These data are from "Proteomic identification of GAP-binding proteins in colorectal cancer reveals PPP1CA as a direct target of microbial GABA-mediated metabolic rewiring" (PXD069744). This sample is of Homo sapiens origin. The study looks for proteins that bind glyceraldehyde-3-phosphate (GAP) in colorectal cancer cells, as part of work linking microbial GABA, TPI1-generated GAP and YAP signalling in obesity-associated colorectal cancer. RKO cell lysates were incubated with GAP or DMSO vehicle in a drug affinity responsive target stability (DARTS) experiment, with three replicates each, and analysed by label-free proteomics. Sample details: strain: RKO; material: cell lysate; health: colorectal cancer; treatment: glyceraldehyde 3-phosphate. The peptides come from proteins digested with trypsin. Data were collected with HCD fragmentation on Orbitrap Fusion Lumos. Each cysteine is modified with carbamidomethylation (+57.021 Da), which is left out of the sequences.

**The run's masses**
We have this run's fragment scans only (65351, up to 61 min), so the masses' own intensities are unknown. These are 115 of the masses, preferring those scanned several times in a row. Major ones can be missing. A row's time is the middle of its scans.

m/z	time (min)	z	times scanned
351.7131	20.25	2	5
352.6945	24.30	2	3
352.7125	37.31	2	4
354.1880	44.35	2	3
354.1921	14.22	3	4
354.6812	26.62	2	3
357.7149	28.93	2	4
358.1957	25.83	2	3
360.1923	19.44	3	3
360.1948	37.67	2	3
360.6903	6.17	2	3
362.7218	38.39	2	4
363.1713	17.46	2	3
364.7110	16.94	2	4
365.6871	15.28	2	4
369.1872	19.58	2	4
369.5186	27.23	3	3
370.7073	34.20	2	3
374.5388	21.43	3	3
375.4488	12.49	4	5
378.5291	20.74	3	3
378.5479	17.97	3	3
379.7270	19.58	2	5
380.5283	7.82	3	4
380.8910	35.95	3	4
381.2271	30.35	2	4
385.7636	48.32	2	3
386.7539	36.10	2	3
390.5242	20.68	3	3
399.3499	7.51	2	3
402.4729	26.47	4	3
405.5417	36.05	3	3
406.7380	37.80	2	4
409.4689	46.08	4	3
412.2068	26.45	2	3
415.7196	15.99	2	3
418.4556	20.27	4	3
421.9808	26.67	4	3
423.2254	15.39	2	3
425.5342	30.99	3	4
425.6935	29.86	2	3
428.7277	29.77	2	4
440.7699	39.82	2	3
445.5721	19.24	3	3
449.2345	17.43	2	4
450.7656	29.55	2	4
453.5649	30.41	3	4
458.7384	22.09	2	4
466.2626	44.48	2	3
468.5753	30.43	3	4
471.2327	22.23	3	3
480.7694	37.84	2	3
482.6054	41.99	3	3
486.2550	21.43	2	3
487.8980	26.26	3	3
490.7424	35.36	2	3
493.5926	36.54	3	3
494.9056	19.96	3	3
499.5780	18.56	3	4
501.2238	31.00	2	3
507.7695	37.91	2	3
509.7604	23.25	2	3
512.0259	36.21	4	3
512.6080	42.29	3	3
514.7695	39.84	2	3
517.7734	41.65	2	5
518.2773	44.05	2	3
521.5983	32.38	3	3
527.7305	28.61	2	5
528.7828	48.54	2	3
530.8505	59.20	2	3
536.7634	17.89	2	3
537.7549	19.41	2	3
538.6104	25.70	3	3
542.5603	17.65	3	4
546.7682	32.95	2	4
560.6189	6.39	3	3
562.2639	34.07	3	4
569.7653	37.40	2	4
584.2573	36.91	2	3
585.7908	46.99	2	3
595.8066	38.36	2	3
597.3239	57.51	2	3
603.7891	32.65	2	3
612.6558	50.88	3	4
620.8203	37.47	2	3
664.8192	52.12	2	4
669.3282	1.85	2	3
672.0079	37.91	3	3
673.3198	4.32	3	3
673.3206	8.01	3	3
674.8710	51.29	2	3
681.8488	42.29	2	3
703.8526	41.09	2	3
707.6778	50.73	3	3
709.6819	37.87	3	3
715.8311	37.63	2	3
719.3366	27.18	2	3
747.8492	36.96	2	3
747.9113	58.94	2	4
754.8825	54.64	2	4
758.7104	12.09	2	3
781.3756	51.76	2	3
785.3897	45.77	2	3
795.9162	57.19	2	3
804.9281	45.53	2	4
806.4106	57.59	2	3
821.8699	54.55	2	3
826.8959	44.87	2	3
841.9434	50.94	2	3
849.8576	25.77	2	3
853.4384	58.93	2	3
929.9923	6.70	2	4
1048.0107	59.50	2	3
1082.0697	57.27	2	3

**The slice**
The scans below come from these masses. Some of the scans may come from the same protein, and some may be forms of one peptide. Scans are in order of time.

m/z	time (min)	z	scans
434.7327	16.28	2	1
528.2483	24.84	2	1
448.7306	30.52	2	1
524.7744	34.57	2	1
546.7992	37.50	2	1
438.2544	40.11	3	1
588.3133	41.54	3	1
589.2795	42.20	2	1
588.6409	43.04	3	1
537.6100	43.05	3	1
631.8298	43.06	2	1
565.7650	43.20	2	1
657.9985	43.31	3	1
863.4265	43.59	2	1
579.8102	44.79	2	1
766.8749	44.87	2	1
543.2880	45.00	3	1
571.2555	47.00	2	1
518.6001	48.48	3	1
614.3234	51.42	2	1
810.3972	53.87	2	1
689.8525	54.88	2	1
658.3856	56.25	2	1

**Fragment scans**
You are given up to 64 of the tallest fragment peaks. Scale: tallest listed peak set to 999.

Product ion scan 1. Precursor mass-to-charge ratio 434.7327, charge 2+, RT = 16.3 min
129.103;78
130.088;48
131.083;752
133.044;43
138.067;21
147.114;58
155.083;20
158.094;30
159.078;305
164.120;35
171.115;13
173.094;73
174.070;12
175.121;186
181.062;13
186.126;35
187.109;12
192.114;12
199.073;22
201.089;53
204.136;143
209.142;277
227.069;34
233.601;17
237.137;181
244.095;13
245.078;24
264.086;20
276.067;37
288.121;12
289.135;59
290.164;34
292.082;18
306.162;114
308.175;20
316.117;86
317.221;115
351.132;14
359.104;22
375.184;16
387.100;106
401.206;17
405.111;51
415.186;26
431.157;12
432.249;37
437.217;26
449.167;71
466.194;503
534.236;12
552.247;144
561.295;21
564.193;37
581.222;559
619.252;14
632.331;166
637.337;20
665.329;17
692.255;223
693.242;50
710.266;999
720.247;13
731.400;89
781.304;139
Proposed sequence: HVAEDLGK
Conf.: 99%
Fragment matches: 209.142 (a2); 237.137 (b2); 632.331 (y6); 552.247 (b5); 204.136 (y2); 317.221 (y3); 731.400 (y7); 316.117 (int AED); 129.103 (y1-H2O); 147.114 (y1); 130.088 (y1-NH3); 432.249 (y4); 186.126 (y2-H2O); 290.164 (b3-H2O); 437.217 (b4); 415.186 (int VAED); 561.295 (y5); 308.175 (b3); 637.337 (a6); 665.329 (b6); 187.109 (y2-NH3); 534.236 (b5-H2O)

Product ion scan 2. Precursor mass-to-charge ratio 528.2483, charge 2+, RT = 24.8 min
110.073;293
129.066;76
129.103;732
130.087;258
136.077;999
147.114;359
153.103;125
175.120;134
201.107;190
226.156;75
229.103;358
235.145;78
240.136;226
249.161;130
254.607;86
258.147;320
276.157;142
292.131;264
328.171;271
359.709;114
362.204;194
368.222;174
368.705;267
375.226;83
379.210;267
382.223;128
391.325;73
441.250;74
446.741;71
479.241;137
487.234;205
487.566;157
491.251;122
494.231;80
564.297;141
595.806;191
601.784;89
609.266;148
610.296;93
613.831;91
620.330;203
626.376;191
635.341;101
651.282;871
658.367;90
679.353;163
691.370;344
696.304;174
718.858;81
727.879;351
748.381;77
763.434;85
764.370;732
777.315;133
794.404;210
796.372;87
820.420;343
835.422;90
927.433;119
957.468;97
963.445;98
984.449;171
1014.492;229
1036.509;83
Proposed sequence: AGYLCESQK
Conf.: 99%
Fragment matches: 136.077 (imm(Y)); 651.282 (y5); 129.103 (y1-H2O); 764.370 (y6); 147.114 (y1); 258.147 (y2-NH3); 292.131 (b3); 130.087 (y1-NH3); 362.204 (y3); 984.449 (y8); 491.251 (y4); 927.433 (y7); 129.066 (b2)

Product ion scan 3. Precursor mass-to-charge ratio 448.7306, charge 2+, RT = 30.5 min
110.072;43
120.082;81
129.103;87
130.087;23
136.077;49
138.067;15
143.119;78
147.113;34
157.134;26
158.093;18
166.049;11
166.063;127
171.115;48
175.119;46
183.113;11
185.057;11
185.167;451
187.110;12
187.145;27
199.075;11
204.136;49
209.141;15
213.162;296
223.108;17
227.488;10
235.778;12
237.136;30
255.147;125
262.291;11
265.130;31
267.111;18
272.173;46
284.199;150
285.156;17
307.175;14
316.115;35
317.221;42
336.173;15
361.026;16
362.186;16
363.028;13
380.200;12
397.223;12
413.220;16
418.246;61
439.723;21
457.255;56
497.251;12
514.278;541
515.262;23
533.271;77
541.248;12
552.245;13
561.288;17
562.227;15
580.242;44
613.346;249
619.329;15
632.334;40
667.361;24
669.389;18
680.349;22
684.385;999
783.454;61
Proposed sequence: (fo)-HVAEDLGK
Conf.: 40%
Fragment matches: 166.063 (b1); 129.103 (y1-H2O); 204.136 (y2); 580.242 (b5); 110.072 (imm(H)); 317.221 (y3); 632.334 (y6); 147.113 (y1); 265.130 (b2); 237.136 (a2); 130.087 (y1-NH3); 439.723 (p-H2O²⁺); 561.288 (y5); 336.173 (b3); 562.227 (b5-H2O); 138.067 (a1); 552.245 (a5); 187.110 (y2-NH3)

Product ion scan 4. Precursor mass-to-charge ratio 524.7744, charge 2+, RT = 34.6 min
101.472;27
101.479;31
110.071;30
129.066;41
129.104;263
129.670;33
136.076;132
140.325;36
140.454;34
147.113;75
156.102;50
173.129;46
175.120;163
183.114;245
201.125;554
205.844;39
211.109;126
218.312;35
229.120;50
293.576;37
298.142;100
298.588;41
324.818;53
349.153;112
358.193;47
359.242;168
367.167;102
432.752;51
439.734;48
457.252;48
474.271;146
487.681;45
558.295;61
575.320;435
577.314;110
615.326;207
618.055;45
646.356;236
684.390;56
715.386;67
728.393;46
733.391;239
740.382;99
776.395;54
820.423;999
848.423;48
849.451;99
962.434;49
Proposed sequence: EVSSATN(deam)ALR
Conf.: 98%
Fragment matches: 820.423 (y8); 201.125 (a2); 575.320 (y5); 733.391 (y7); 646.356 (y6); 359.242 (y3); 175.120 (y1); 474.271 (y4); 211.109 (b2-H2O); 298.142 (b3-H2O); 715.386 (y7-H2O); 558.295 (y5-NH3); 229.120 (b2); 358.193 (y7-H2O²⁺)

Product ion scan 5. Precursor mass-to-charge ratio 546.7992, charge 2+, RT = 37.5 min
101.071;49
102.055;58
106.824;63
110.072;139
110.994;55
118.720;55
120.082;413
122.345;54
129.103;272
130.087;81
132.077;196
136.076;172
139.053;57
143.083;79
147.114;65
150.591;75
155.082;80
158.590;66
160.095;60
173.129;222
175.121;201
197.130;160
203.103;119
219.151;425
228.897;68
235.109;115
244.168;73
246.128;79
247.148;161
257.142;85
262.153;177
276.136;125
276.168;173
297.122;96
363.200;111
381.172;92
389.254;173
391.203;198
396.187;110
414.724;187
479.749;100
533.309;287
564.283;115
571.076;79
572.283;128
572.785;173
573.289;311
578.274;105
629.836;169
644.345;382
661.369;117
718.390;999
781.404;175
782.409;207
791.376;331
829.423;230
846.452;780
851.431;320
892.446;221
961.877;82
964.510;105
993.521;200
Proposed sequence: VFQGQGLSTR
Conf.: 99%
Fragment matches: 718.390 (y7); 846.452 (y8); 219.151 (a2); 120.082 (imm(F)); 644.345 (y6-NH3); 533.309 (y5); 829.423 (y8-NH3); 175.121 (y1); 993.521 (y9); 414.724 (y8-H2O²⁺); 276.168 (y2); 247.148 (b2); 276.136 (int FQ); 661.369 (y6); 363.200 (y3); 101.071 (imm(Q))

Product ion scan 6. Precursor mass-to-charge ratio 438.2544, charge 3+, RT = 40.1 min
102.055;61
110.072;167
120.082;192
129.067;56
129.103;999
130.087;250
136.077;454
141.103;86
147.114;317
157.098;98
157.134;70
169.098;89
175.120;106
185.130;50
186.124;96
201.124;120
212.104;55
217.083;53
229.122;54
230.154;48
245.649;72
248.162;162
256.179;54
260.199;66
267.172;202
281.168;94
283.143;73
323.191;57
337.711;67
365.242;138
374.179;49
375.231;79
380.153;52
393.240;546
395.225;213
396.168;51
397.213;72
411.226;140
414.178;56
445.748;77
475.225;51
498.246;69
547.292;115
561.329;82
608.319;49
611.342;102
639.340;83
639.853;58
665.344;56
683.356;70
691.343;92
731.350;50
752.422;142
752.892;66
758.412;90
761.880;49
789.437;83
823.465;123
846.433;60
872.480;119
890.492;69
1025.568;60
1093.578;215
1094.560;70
Proposed sequence: RVHPALDTYIK
Conf.: 99%
Fragment matches: 129.103 (y1-H2O); 393.240 (b3); 136.077 (imm(Y)); 147.114 (y1); 130.087 (y1-NH3); 395.225 (b7²⁺); 120.082 (b2-NH3²⁺); 110.072 (imm(H)); 752.422 (y6); 365.242 (a3); 823.465 (y7); 201.124 (int LD-CO); 872.480 (b8-H2O); 281.168 (b5²⁺); 169.098 (int PA); 141.103 (int PA-CO); 789.437 (b7); 639.340 (y5); 561.329 (b5); 375.231 (b3-H2O); 445.748 (b8²⁺); 245.649 (b4²⁺); 397.213 (int PALD); 157.134 (int AL-CO); 890.492 (b8); 337.711 (b6²⁺); 260.199 (y2); 256.179 (b2); 229.122 (int LD); 217.083 (int DT); 185.130 (int AL)

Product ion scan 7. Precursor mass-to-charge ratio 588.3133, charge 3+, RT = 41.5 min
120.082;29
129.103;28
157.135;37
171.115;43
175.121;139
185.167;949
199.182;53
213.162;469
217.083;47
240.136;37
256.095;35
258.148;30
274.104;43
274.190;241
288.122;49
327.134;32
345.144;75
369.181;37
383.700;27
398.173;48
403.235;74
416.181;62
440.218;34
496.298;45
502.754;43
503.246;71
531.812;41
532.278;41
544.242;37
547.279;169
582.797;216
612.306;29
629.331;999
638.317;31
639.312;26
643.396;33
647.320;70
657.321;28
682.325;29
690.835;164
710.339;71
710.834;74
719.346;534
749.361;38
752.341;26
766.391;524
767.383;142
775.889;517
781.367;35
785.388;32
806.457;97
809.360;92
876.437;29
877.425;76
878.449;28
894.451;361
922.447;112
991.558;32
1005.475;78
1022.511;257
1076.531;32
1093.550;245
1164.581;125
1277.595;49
Proposed sequence: VILGSEAAQQHPEEVR
Conf.: 99%
Fragment matches: 629.331 (y5); 185.167 (a2); 719.346 (y13²⁺); 766.391 (y6); 775.889 (y14²⁺); 213.162 (b2); 894.451 (y7); 1022.511 (y8); 1093.550 (y9); 274.190 (y2); 582.797 (y10²⁺); 547.279 (y9²⁺); 690.835 (y12²⁺); 175.121 (y1); 1164.581 (y10); 1005.475 (y8-NH3); 877.425 (y7-NH3); 345.144 (int GSEA); 710.834 (y13-NH3²⁺); 403.235 (y3); 710.339 (y13-H2O²⁺); 503.246 (y8-NH3²⁺); 647.320 (y11²⁺); 288.122 (int SEA); 217.083 (int SE); 274.104 (int GSE); 502.754 (y8-H2O²⁺); 171.115 (int LG); 532.278 (y4); 749.361 (y6-NH3); 240.136 (int LGS-H2O); 256.095 (int GSE-H2O); 1076.531 (y9-NH3); 638.317 (y11-H2O²⁺); 258.148 (int LGS); 612.306 (y5-NH3); 682.325 (y12-NH3²⁺); 876.437 (y7-H2O); 383.700 (y6²⁺)

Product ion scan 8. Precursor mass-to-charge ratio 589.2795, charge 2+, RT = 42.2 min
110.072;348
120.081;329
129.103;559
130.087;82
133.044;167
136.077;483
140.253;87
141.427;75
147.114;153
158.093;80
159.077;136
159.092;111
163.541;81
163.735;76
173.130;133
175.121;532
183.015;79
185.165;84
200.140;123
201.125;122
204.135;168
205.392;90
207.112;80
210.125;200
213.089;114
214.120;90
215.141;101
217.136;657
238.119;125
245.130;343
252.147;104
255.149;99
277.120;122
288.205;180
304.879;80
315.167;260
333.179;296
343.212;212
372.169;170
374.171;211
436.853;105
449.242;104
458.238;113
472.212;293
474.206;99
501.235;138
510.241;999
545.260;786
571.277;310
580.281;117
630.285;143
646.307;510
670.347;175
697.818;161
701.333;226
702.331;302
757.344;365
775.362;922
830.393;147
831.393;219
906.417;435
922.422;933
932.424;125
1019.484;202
Proposed sequence: GTPFETPDQ(deam)GK
Conf.: 99%
Fragment matches: 510.241 (y9²⁺); 922.422 (y8); 545.260 (y5); 129.103 (y1-H2O); 646.307 (y6); 757.344 (y7-H2O); 120.081 (imm(F)); 333.179 (y3); 315.167 (y3-H2O); 374.171 (int PFE); 1019.484 (y9); 204.135 (y2); 147.114 (y1); 501.235 (y9-H2O²⁺); 159.077 (b2); 238.119 (b3-H2O); 130.087 (y1-NH3)

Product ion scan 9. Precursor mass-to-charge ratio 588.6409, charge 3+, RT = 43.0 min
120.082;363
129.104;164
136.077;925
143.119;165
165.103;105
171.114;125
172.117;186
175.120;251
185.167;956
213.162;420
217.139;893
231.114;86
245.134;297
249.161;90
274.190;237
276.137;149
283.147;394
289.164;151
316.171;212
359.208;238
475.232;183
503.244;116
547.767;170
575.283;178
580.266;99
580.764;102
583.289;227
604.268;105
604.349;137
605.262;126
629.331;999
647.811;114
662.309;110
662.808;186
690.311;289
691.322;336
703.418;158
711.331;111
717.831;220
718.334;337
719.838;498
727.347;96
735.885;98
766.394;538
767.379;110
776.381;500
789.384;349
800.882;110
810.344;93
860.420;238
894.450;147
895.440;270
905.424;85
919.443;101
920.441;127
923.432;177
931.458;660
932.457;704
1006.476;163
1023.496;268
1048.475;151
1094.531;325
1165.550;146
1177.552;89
Against scan 7, the neutral mass is about 0.98 Da heavier. Recurring here: scan 7's b2, y1, y2, y5 and y6. Shifted by that mass, divided by the ion's charge: scan 7's y7 to 895.440, y8 to 1023.496, y9 to 1094.531, y9²⁺ to 547.767, y10²⁺ to 583.289.
Proposed sequence: VILGSEAAQQ(deam)HPEEVR
Conf.: 60%
Close rivals: VILGSEAAQ(deam)QHPEEVR, probability 40%
These differ only in where the modification sits.
Fragment matches (first sequence): 629.331 (y5); 185.167 (a2); 766.394 (y6); 776.381 (y14²⁺); 719.838 (y13²⁺); 213.162 (b2); 691.322 (y12²⁺); 1094.531 (y9); 895.440 (y7); 1023.496 (y8); 175.120 (y1); 274.190 (y2); 583.289 (y10²⁺); 547.767 (y9²⁺); 143.119 (int LG-CO); 1006.476 (y8-NH3); 171.114 (int LG); 503.244 (y8-H2O²⁺); 647.811 (y11²⁺); 711.331 (y13-NH3²⁺); 767.379 (y14-H2O²⁺)

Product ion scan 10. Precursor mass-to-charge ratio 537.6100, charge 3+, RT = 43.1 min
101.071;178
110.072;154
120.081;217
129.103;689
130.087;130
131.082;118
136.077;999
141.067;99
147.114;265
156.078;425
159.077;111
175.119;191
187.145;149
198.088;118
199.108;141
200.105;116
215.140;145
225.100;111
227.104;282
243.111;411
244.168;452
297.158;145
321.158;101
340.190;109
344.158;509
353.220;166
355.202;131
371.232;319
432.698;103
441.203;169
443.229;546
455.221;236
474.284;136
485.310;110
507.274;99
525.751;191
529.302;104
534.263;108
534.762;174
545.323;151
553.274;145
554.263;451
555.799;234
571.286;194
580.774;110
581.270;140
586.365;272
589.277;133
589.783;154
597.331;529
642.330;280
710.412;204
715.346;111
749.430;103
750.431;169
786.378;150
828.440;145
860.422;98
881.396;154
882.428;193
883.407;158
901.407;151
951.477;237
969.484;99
Proposed sequence: KIEPELDGSAQVTSH
Conf.: 99%
Fragment matches: 443.229 (y4); 597.331 (b5); 344.158 (y3); 554.263 (y5-NH3); 156.078 (y1); 243.111 (y2); 371.232 (b3); 642.330 (y6); 951.477 (b9-H2O); 710.412 (b6); 571.286 (y5); 101.071 (imm(Q)); 353.220 (b3-H2O); 883.407 (y9-H2O); 110.072 (imm(H)); 901.407 (y9); 786.378 (y8); 553.274 (y5-H2O); 225.100 (y2-H2O); 340.190 (int IEP); 969.484 (b9)

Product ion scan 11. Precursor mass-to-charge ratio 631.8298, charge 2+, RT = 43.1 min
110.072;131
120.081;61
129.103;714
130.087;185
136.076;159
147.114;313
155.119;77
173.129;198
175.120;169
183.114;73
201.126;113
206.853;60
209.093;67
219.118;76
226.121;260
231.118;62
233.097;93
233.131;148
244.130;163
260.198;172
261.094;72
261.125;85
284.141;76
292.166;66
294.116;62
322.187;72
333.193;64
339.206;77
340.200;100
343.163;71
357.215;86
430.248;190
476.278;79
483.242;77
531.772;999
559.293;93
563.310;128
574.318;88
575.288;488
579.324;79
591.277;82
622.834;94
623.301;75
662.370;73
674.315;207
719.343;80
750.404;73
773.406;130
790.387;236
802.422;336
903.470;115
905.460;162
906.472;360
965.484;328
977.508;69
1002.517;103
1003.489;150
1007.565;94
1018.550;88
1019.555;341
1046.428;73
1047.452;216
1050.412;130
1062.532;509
Proposed sequence: ISPYKDEPWK
Conf.: 99%
Fragment matches: 531.772 (y8²⁺); 129.103 (y1-H2O); 1062.532 (y8); 575.288 (y9²⁺); 802.422 (y6); 965.484 (y7); 147.114 (y1); 674.315 (y5); 173.129 (a2); 430.248 (y3); 130.087 (y1-NH3); 244.130 (int KD); 136.076 (imm(Y)); 233.131 (int PY-CO); 201.126 (b2); 622.834 (p-H2O²⁺); 559.293 (y4); 261.125 (int PY); 483.242 (y7²⁺); 284.141 (int PW); 183.114 (b2-H2O); 292.166 (int YK); 333.193 (y2)

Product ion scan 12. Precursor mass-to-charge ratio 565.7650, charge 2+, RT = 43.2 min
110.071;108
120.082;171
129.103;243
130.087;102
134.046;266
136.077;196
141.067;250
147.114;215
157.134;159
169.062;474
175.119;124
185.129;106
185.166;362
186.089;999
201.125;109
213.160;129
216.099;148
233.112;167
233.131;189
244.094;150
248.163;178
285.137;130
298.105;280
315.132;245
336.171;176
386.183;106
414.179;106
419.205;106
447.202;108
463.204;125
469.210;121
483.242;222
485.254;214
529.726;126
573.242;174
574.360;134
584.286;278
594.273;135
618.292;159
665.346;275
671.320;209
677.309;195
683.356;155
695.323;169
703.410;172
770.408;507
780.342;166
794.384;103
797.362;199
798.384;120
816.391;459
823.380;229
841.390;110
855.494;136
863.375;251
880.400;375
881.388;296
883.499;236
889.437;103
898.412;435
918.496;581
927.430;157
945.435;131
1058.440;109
Proposed sequence: ANEPTHFTVD
Conf.: 99%
Fragment matches: 186.089 (b2); 169.062 (b2-NH3); 816.391 (y7); 898.412 (b8); 880.400 (b8-H2O); 881.388 (b8-NH3); 298.105 (b3-NH3); 584.286 (int PTHFT); 134.046 (y1); 315.132 (b3); 485.254 (int HFTV); 797.362 (b7); 336.171 (int PTH); 120.082 (imm(F)); 233.112 (y2); 780.342 (b7-NH3); 618.292 (y5); 927.430 (y8-H2O); 683.356 (int PTHFTV); 945.435 (y8); 798.384 (y7-H2O); 110.071 (imm(H)); 386.183 (int THF)

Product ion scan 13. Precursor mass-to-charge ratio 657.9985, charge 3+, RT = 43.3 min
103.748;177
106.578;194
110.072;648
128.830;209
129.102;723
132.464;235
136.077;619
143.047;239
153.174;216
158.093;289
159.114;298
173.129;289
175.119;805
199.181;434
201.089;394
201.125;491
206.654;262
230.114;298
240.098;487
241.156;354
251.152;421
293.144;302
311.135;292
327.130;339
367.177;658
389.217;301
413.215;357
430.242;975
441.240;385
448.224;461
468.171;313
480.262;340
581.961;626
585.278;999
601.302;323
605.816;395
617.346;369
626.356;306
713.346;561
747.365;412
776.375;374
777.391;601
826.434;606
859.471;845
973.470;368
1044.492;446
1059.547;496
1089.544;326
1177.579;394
Proposed sequence: TQHLSVETSYLQHESGR
Conf.: 90%
Fragment matches: 585.278 (y5); 175.119 (y1); 367.177 (b3); 110.072 (imm(H)); 136.077 (imm(Y)); 826.434 (y7); 777.391 (b7-H2O); 713.346 (y6); 448.224 (y4); 1177.579 (y10); 480.262 (b4); 293.144 (y5²⁺); 230.114 (b2); 158.093 (y1-NH3)

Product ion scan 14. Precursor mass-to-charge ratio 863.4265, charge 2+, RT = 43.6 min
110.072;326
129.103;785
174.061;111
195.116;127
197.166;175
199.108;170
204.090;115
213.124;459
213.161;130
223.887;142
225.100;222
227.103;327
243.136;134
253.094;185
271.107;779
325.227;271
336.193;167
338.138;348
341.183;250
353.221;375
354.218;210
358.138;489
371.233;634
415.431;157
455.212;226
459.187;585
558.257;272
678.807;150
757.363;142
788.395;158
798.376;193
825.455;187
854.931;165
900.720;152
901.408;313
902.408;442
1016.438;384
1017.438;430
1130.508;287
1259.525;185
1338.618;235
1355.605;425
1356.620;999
Compared with scan 10, the neutral mass is about 115.03 Da heavier. Recurring here: that scan's b3. Moved by the same mass: scan 10's y1 to 271.107 (y2 here), y2 to 358.138 (y3 here), y3 to 459.187 (y4 here), y4 to 558.257 (y5 here), y8 to 901.408 (y9 here).
Proposed sequence: KIEPELDGSAQVTSHD
Conf.: 90%
Fragment matches: 271.107 (y2); 371.233 (b3); 459.187 (y4); 358.138 (y3); 1017.438 (y10 iso1); 1016.438 (y10); 353.221 (b3-H2O); 110.072 (imm(H)); 901.408 (y9); 558.257 (y5); 253.094 (y2-H2O); 788.395 (b15-NH3²⁺)

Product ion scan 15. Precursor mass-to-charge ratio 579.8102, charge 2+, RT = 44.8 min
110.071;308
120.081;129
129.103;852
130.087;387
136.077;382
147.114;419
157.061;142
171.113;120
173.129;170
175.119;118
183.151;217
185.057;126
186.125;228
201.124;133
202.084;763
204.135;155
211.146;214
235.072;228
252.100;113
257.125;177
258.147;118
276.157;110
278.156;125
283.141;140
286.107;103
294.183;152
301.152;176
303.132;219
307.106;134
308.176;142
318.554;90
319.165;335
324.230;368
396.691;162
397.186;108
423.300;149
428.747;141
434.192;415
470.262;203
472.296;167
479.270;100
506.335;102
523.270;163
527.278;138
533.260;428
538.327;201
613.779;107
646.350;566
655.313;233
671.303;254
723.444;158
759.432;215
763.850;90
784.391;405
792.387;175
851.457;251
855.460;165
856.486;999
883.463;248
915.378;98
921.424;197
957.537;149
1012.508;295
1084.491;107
Proposed sequence: SNTPILVDGKD
Conf.: 99%
Fragment matches: 856.486 (y8); 202.084 (b2); 646.350 (y6); 533.260 (y5); 434.192 (y4); 324.230 (int PIL); 319.165 (y3); 303.132 (b3); 759.432 (y7); 470.262 (y9-H2O²⁺); 538.327 (int PILVD); 301.152 (y3-H2O); 423.300 (int PILV); 957.537 (y9); 428.747 (y8²⁺); 185.057 (b2-NH3); 286.107 (b3-NH3); 479.270 (y9²⁺)

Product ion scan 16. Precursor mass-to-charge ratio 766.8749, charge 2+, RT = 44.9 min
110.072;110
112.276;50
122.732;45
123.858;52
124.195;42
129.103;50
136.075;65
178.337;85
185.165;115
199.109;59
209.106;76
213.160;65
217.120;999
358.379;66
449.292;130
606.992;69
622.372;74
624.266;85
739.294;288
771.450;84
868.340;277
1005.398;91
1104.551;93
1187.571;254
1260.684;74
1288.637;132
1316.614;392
Proposed sequence: VLVHPPQDGEDEPT
Conf.: 90%
Fragment matches: 217.120 (y2); 1316.614 (b12); 1187.571 (b11); 449.292 (b4); 185.165 (a2); 110.072 (imm(H)); 624.266 (int PPQDGE); 771.450 (b7); 213.160 (b2); 199.109 (y2-H2O)

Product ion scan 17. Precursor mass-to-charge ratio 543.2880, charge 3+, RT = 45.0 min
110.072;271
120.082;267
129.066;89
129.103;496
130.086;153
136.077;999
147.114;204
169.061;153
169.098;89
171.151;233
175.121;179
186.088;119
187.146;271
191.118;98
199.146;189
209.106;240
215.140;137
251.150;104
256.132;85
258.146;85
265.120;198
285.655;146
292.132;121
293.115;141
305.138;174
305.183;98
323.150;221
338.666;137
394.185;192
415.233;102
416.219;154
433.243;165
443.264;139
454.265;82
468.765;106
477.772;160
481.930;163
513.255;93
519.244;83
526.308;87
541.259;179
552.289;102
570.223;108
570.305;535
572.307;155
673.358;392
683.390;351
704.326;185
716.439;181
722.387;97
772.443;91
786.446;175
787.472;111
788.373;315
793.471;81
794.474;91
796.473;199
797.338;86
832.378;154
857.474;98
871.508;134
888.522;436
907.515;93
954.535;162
Proposed sequence: GQHAFYQLIHQGTK
Conf.: 99%
Fragment matches: 136.077 (imm(Y)); 570.305 (y5); 129.103 (y1-H2O); 683.390 (y6); 110.072 (imm(H)); 120.082 (imm(F)); 209.106 (int HA); 323.150 (b3); 147.114 (y1); 796.473 (y7); 394.185 (b4); 704.326 (b6); 541.259 (b5); 305.138 (b3-H2O); 433.243 (y4); 416.219 (y4-NH3); 832.378 (b7); 130.086 (y1-NH3); 169.061 (b2-NH3); 285.655 (y5²⁺); 292.132 (int YQ); 186.088 (b2); 251.150 (int IH); 415.233 (y4-H2O); 552.289 (y5-H2O); 305.183 (y3); 907.515 (y8-NH3); 454.265 (y8-NH3²⁺)

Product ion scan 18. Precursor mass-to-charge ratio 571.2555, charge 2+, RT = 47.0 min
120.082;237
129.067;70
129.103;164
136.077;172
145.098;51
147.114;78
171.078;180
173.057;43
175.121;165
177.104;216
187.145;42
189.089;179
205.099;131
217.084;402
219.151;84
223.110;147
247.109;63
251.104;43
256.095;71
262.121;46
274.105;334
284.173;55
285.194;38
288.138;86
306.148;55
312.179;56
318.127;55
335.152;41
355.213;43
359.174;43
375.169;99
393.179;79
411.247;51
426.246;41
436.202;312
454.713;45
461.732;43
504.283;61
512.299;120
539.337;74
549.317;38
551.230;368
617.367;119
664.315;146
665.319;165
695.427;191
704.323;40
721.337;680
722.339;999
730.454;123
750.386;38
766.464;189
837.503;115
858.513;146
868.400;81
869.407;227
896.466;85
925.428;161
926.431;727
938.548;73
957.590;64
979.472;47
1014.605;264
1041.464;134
Proposed sequence: TDGFGIDTCR
Conf.: 99%
Fragment matches: 721.337 (y6); 217.084 (b2); 551.230 (y4); 274.105 (b3); 436.202 (y3); 120.082 (imm(F)); 189.089 (a2); 175.121 (y1); 925.428 (y8); 664.315 (y5); 868.400 (y7); 256.095 (b3-H2O); 318.127 (y2-NH3); 262.121 (int GFG); 335.152 (y2)

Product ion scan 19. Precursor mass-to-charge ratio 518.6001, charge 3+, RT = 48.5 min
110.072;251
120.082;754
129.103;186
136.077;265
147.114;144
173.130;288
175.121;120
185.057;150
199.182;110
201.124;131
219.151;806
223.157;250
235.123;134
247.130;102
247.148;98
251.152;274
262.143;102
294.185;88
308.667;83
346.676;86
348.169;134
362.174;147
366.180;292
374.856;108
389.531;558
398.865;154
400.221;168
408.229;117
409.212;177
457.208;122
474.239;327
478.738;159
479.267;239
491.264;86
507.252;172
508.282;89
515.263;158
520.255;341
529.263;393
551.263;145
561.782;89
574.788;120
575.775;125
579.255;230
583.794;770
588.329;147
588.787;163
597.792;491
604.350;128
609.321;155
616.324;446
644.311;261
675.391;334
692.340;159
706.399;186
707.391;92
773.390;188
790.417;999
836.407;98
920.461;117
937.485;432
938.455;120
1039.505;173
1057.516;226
Proposed sequence: HIDIHPENTHILD
Conf.: 99%
Fragment matches: 597.792 (b10²⁺); 616.324 (b5); 529.263 (b9²⁺); 520.255 (b9-H2O²⁺); 366.180 (b3); 251.152 (b2); 110.072 (imm(H)); 223.157 (a2); 479.267 (b4); 579.255 (int PENTH); 1057.516 (b9); 1039.505 (b9-H2O); 588.787 (b10-H2O²⁺); 692.340 (int PENTHI); 478.738 (b8²⁺); 588.329 (a5); 348.169 (b3-H2O); 938.455 (y8); 920.461 (y8-H2O); 247.130 (y2); 308.667 (b5²⁺)

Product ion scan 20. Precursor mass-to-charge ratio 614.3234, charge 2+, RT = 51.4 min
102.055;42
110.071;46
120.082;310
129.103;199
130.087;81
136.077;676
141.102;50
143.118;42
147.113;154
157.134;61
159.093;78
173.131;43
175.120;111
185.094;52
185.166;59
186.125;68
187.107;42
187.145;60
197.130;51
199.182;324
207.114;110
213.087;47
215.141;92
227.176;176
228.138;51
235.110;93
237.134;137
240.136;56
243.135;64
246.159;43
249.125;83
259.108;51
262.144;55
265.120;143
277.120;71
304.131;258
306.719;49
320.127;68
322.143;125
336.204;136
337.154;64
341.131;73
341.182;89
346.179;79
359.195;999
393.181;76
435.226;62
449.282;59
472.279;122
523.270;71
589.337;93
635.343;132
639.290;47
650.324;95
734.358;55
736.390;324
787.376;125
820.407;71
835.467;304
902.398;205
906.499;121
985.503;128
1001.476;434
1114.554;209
Proposed sequence: GTYAVTYIPDK
Conf.: 99%
Fragment matches: 359.195 (y3); 136.077 (imm(Y)); 736.390 (y6); 835.467 (y7); 304.131 (b3-H2O); 129.103 (y1-H2O); 147.113 (y1); 265.120 (int TY); 635.343 (y5); 322.143 (b3); 472.279 (y4); 906.499 (y8); 207.114 (int YA-CO); 235.110 (int YA); 341.182 (y3-H2O); 130.087 (y1-NH3); 393.181 (b4); 435.226 (int TYAV); 262.144 (y2); 185.094 (int PD-CO); 213.087 (int PD)

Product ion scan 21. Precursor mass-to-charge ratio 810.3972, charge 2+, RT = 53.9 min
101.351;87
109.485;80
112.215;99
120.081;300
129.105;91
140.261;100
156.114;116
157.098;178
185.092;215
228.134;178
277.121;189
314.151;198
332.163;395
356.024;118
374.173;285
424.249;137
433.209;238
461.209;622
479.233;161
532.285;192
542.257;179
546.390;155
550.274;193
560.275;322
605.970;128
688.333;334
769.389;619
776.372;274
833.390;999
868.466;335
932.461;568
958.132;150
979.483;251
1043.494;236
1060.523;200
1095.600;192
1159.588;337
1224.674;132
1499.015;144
Proposed sequence: SPFEVQVGPEAGM(ox)QK
Conf.: 99%
Fragment matches: 833.390 (y8); 461.209 (b4); 769.389 (b7-H2O); 932.461 (y9); 332.163 (b3); 1159.588 (y11); 868.466 (y9-CH4SO); 688.333 (b6); 560.275 (b5); 120.081 (imm(F)); 374.173 (int PFE); 776.372 (y7); 433.209 (a4); 1043.494 (y10-NH3); 185.092 (b2); 1060.523 (y10); 314.151 (b3-H2O); 550.274 (y5); 532.285 (a5); 277.121 (int FE); 542.257 (b5-H2O); 157.098 (a2); 228.134 (int VQ); 479.233 (y4); 129.105 (y1-H2O)

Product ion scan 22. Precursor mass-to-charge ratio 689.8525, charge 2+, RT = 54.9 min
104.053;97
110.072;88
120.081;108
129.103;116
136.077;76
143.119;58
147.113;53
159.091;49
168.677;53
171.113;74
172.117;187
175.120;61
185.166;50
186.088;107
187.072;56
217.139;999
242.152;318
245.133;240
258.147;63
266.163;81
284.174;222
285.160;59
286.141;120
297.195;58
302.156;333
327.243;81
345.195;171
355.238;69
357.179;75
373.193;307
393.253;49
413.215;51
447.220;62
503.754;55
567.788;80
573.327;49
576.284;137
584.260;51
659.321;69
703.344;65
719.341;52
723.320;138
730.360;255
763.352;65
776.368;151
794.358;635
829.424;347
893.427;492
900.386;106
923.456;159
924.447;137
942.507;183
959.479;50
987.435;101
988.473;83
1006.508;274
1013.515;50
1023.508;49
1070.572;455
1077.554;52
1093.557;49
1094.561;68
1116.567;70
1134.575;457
Proposed sequence: MLGALVAM(ox)YEHK
Conf.: 99%
Fragment matches: 217.139 (a2); 794.358 (y6); 893.427 (y7); 1134.575 (y10); 1070.572 (y10-CH4SO); 829.424 (y7-CH4SO); 302.156 (b3); 242.152 (int LGA); 373.193 (b4); 1006.508 (y8); 730.360 (y6-CH4SO); 245.133 (b2); 284.174 (y2); 942.507 (y8-CH4SO); 723.320 (y5); 576.284 (y4); 129.103 (y1-H2O); 104.053 (imm(M)); 110.072 (imm(H)); 266.163 (y2-H2O); 567.788 (y10²⁺); 136.077 (imm(Y)); 171.113 (int LG); 1116.567 (y10-H2O); 355.238 (int LGAL); 659.321 (y5-CH4SO); 447.220 (y7²⁺); 143.119 (int LG-CO); 503.754 (y8²⁺); 147.113 (y1); 1077.554 (y9); 413.215 (y3)

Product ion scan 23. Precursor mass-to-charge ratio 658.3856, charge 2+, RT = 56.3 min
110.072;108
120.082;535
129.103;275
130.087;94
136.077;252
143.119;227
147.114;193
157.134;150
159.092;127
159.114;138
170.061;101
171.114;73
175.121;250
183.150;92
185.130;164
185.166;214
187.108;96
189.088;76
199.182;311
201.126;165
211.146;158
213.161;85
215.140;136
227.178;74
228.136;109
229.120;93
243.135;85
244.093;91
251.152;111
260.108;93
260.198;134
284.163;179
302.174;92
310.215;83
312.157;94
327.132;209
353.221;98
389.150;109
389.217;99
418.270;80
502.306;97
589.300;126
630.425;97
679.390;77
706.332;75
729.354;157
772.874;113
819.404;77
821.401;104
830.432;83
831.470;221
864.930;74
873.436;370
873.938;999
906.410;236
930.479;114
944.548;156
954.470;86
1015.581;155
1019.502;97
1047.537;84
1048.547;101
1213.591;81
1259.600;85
Proposed sequence: unidentified

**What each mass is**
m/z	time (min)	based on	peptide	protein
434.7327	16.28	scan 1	HVAEDLGK	HADHA
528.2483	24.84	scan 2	AGYLCESQK	HADHA
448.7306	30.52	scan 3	(fo)-HVAEDLGK (only a guess)	HADHA, if the peptide is right
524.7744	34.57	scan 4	EVSSATN(deam)ALR	SNRPA
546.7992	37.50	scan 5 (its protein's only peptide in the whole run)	VFQGQGLSTR	ADGRE5 (rests on one peptide)
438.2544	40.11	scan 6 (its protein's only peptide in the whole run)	RVHPALDTYIK	TEX264 (rests on one peptide)
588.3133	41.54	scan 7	VILGSEAAQQHPEEVR	DPP3
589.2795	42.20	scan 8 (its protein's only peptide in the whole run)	GTPFETPDQ(deam)GK	ORMDL1 (or a close relative) (rests on one peptide)
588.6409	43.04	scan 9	VILGSEAAQQ(deam)HPEEVR (site uncertain)	DPP3
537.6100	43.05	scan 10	KIEPELDGSAQVTSH	GPI
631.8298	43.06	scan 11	ISPYKDEPWK	MRPS18B
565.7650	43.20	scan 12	ANEPTHFTVD	FLNB
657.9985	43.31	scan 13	TQHLSVETSYLQHESGR	BCS1L
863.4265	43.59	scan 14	KIEPELDGSAQVTSHD	GPI
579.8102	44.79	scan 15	SNTPILVDGKD	GPI
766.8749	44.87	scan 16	VLVHPPQDGEDEPT	CLPP
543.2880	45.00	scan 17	GQHAFYQLIHQGTK	GPI
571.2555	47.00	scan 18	TDGFGIDTCR	CAPNS1
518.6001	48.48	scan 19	HIDIHPENTHILD	GNPDA1
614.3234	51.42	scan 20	GTYAVTYIPDK	FLNB
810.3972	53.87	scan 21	SPFEVQVGPEAGM(ox)QK	FLNB
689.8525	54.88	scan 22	MLGALVAM(ox)YEHK	GPI
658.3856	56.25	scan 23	unlabelled	-

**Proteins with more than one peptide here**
- Scans 1 and 2: 2 peptides of Trifunctional enzyme subunit alpha, mitochondrial (HADHA, P40939). These scans cover residues 318-326 and 598-605 of its 763 residues. Scan 3 may belong here too.
- Scans 10, 14, 15, 17 and 22: 5 peptides of Glucose-6-phosphate isomerase (GPI, P06744). These scans cover residues 107-117, 387-400, 486-497 and 524-539 of its 558 residues.
- Scans 12, 20 and 21: 3 peptides of Filamin-B (FLNB, O75369). These scans cover residues 537-551, 759-768 and 1574-1584 of its 2602 residues.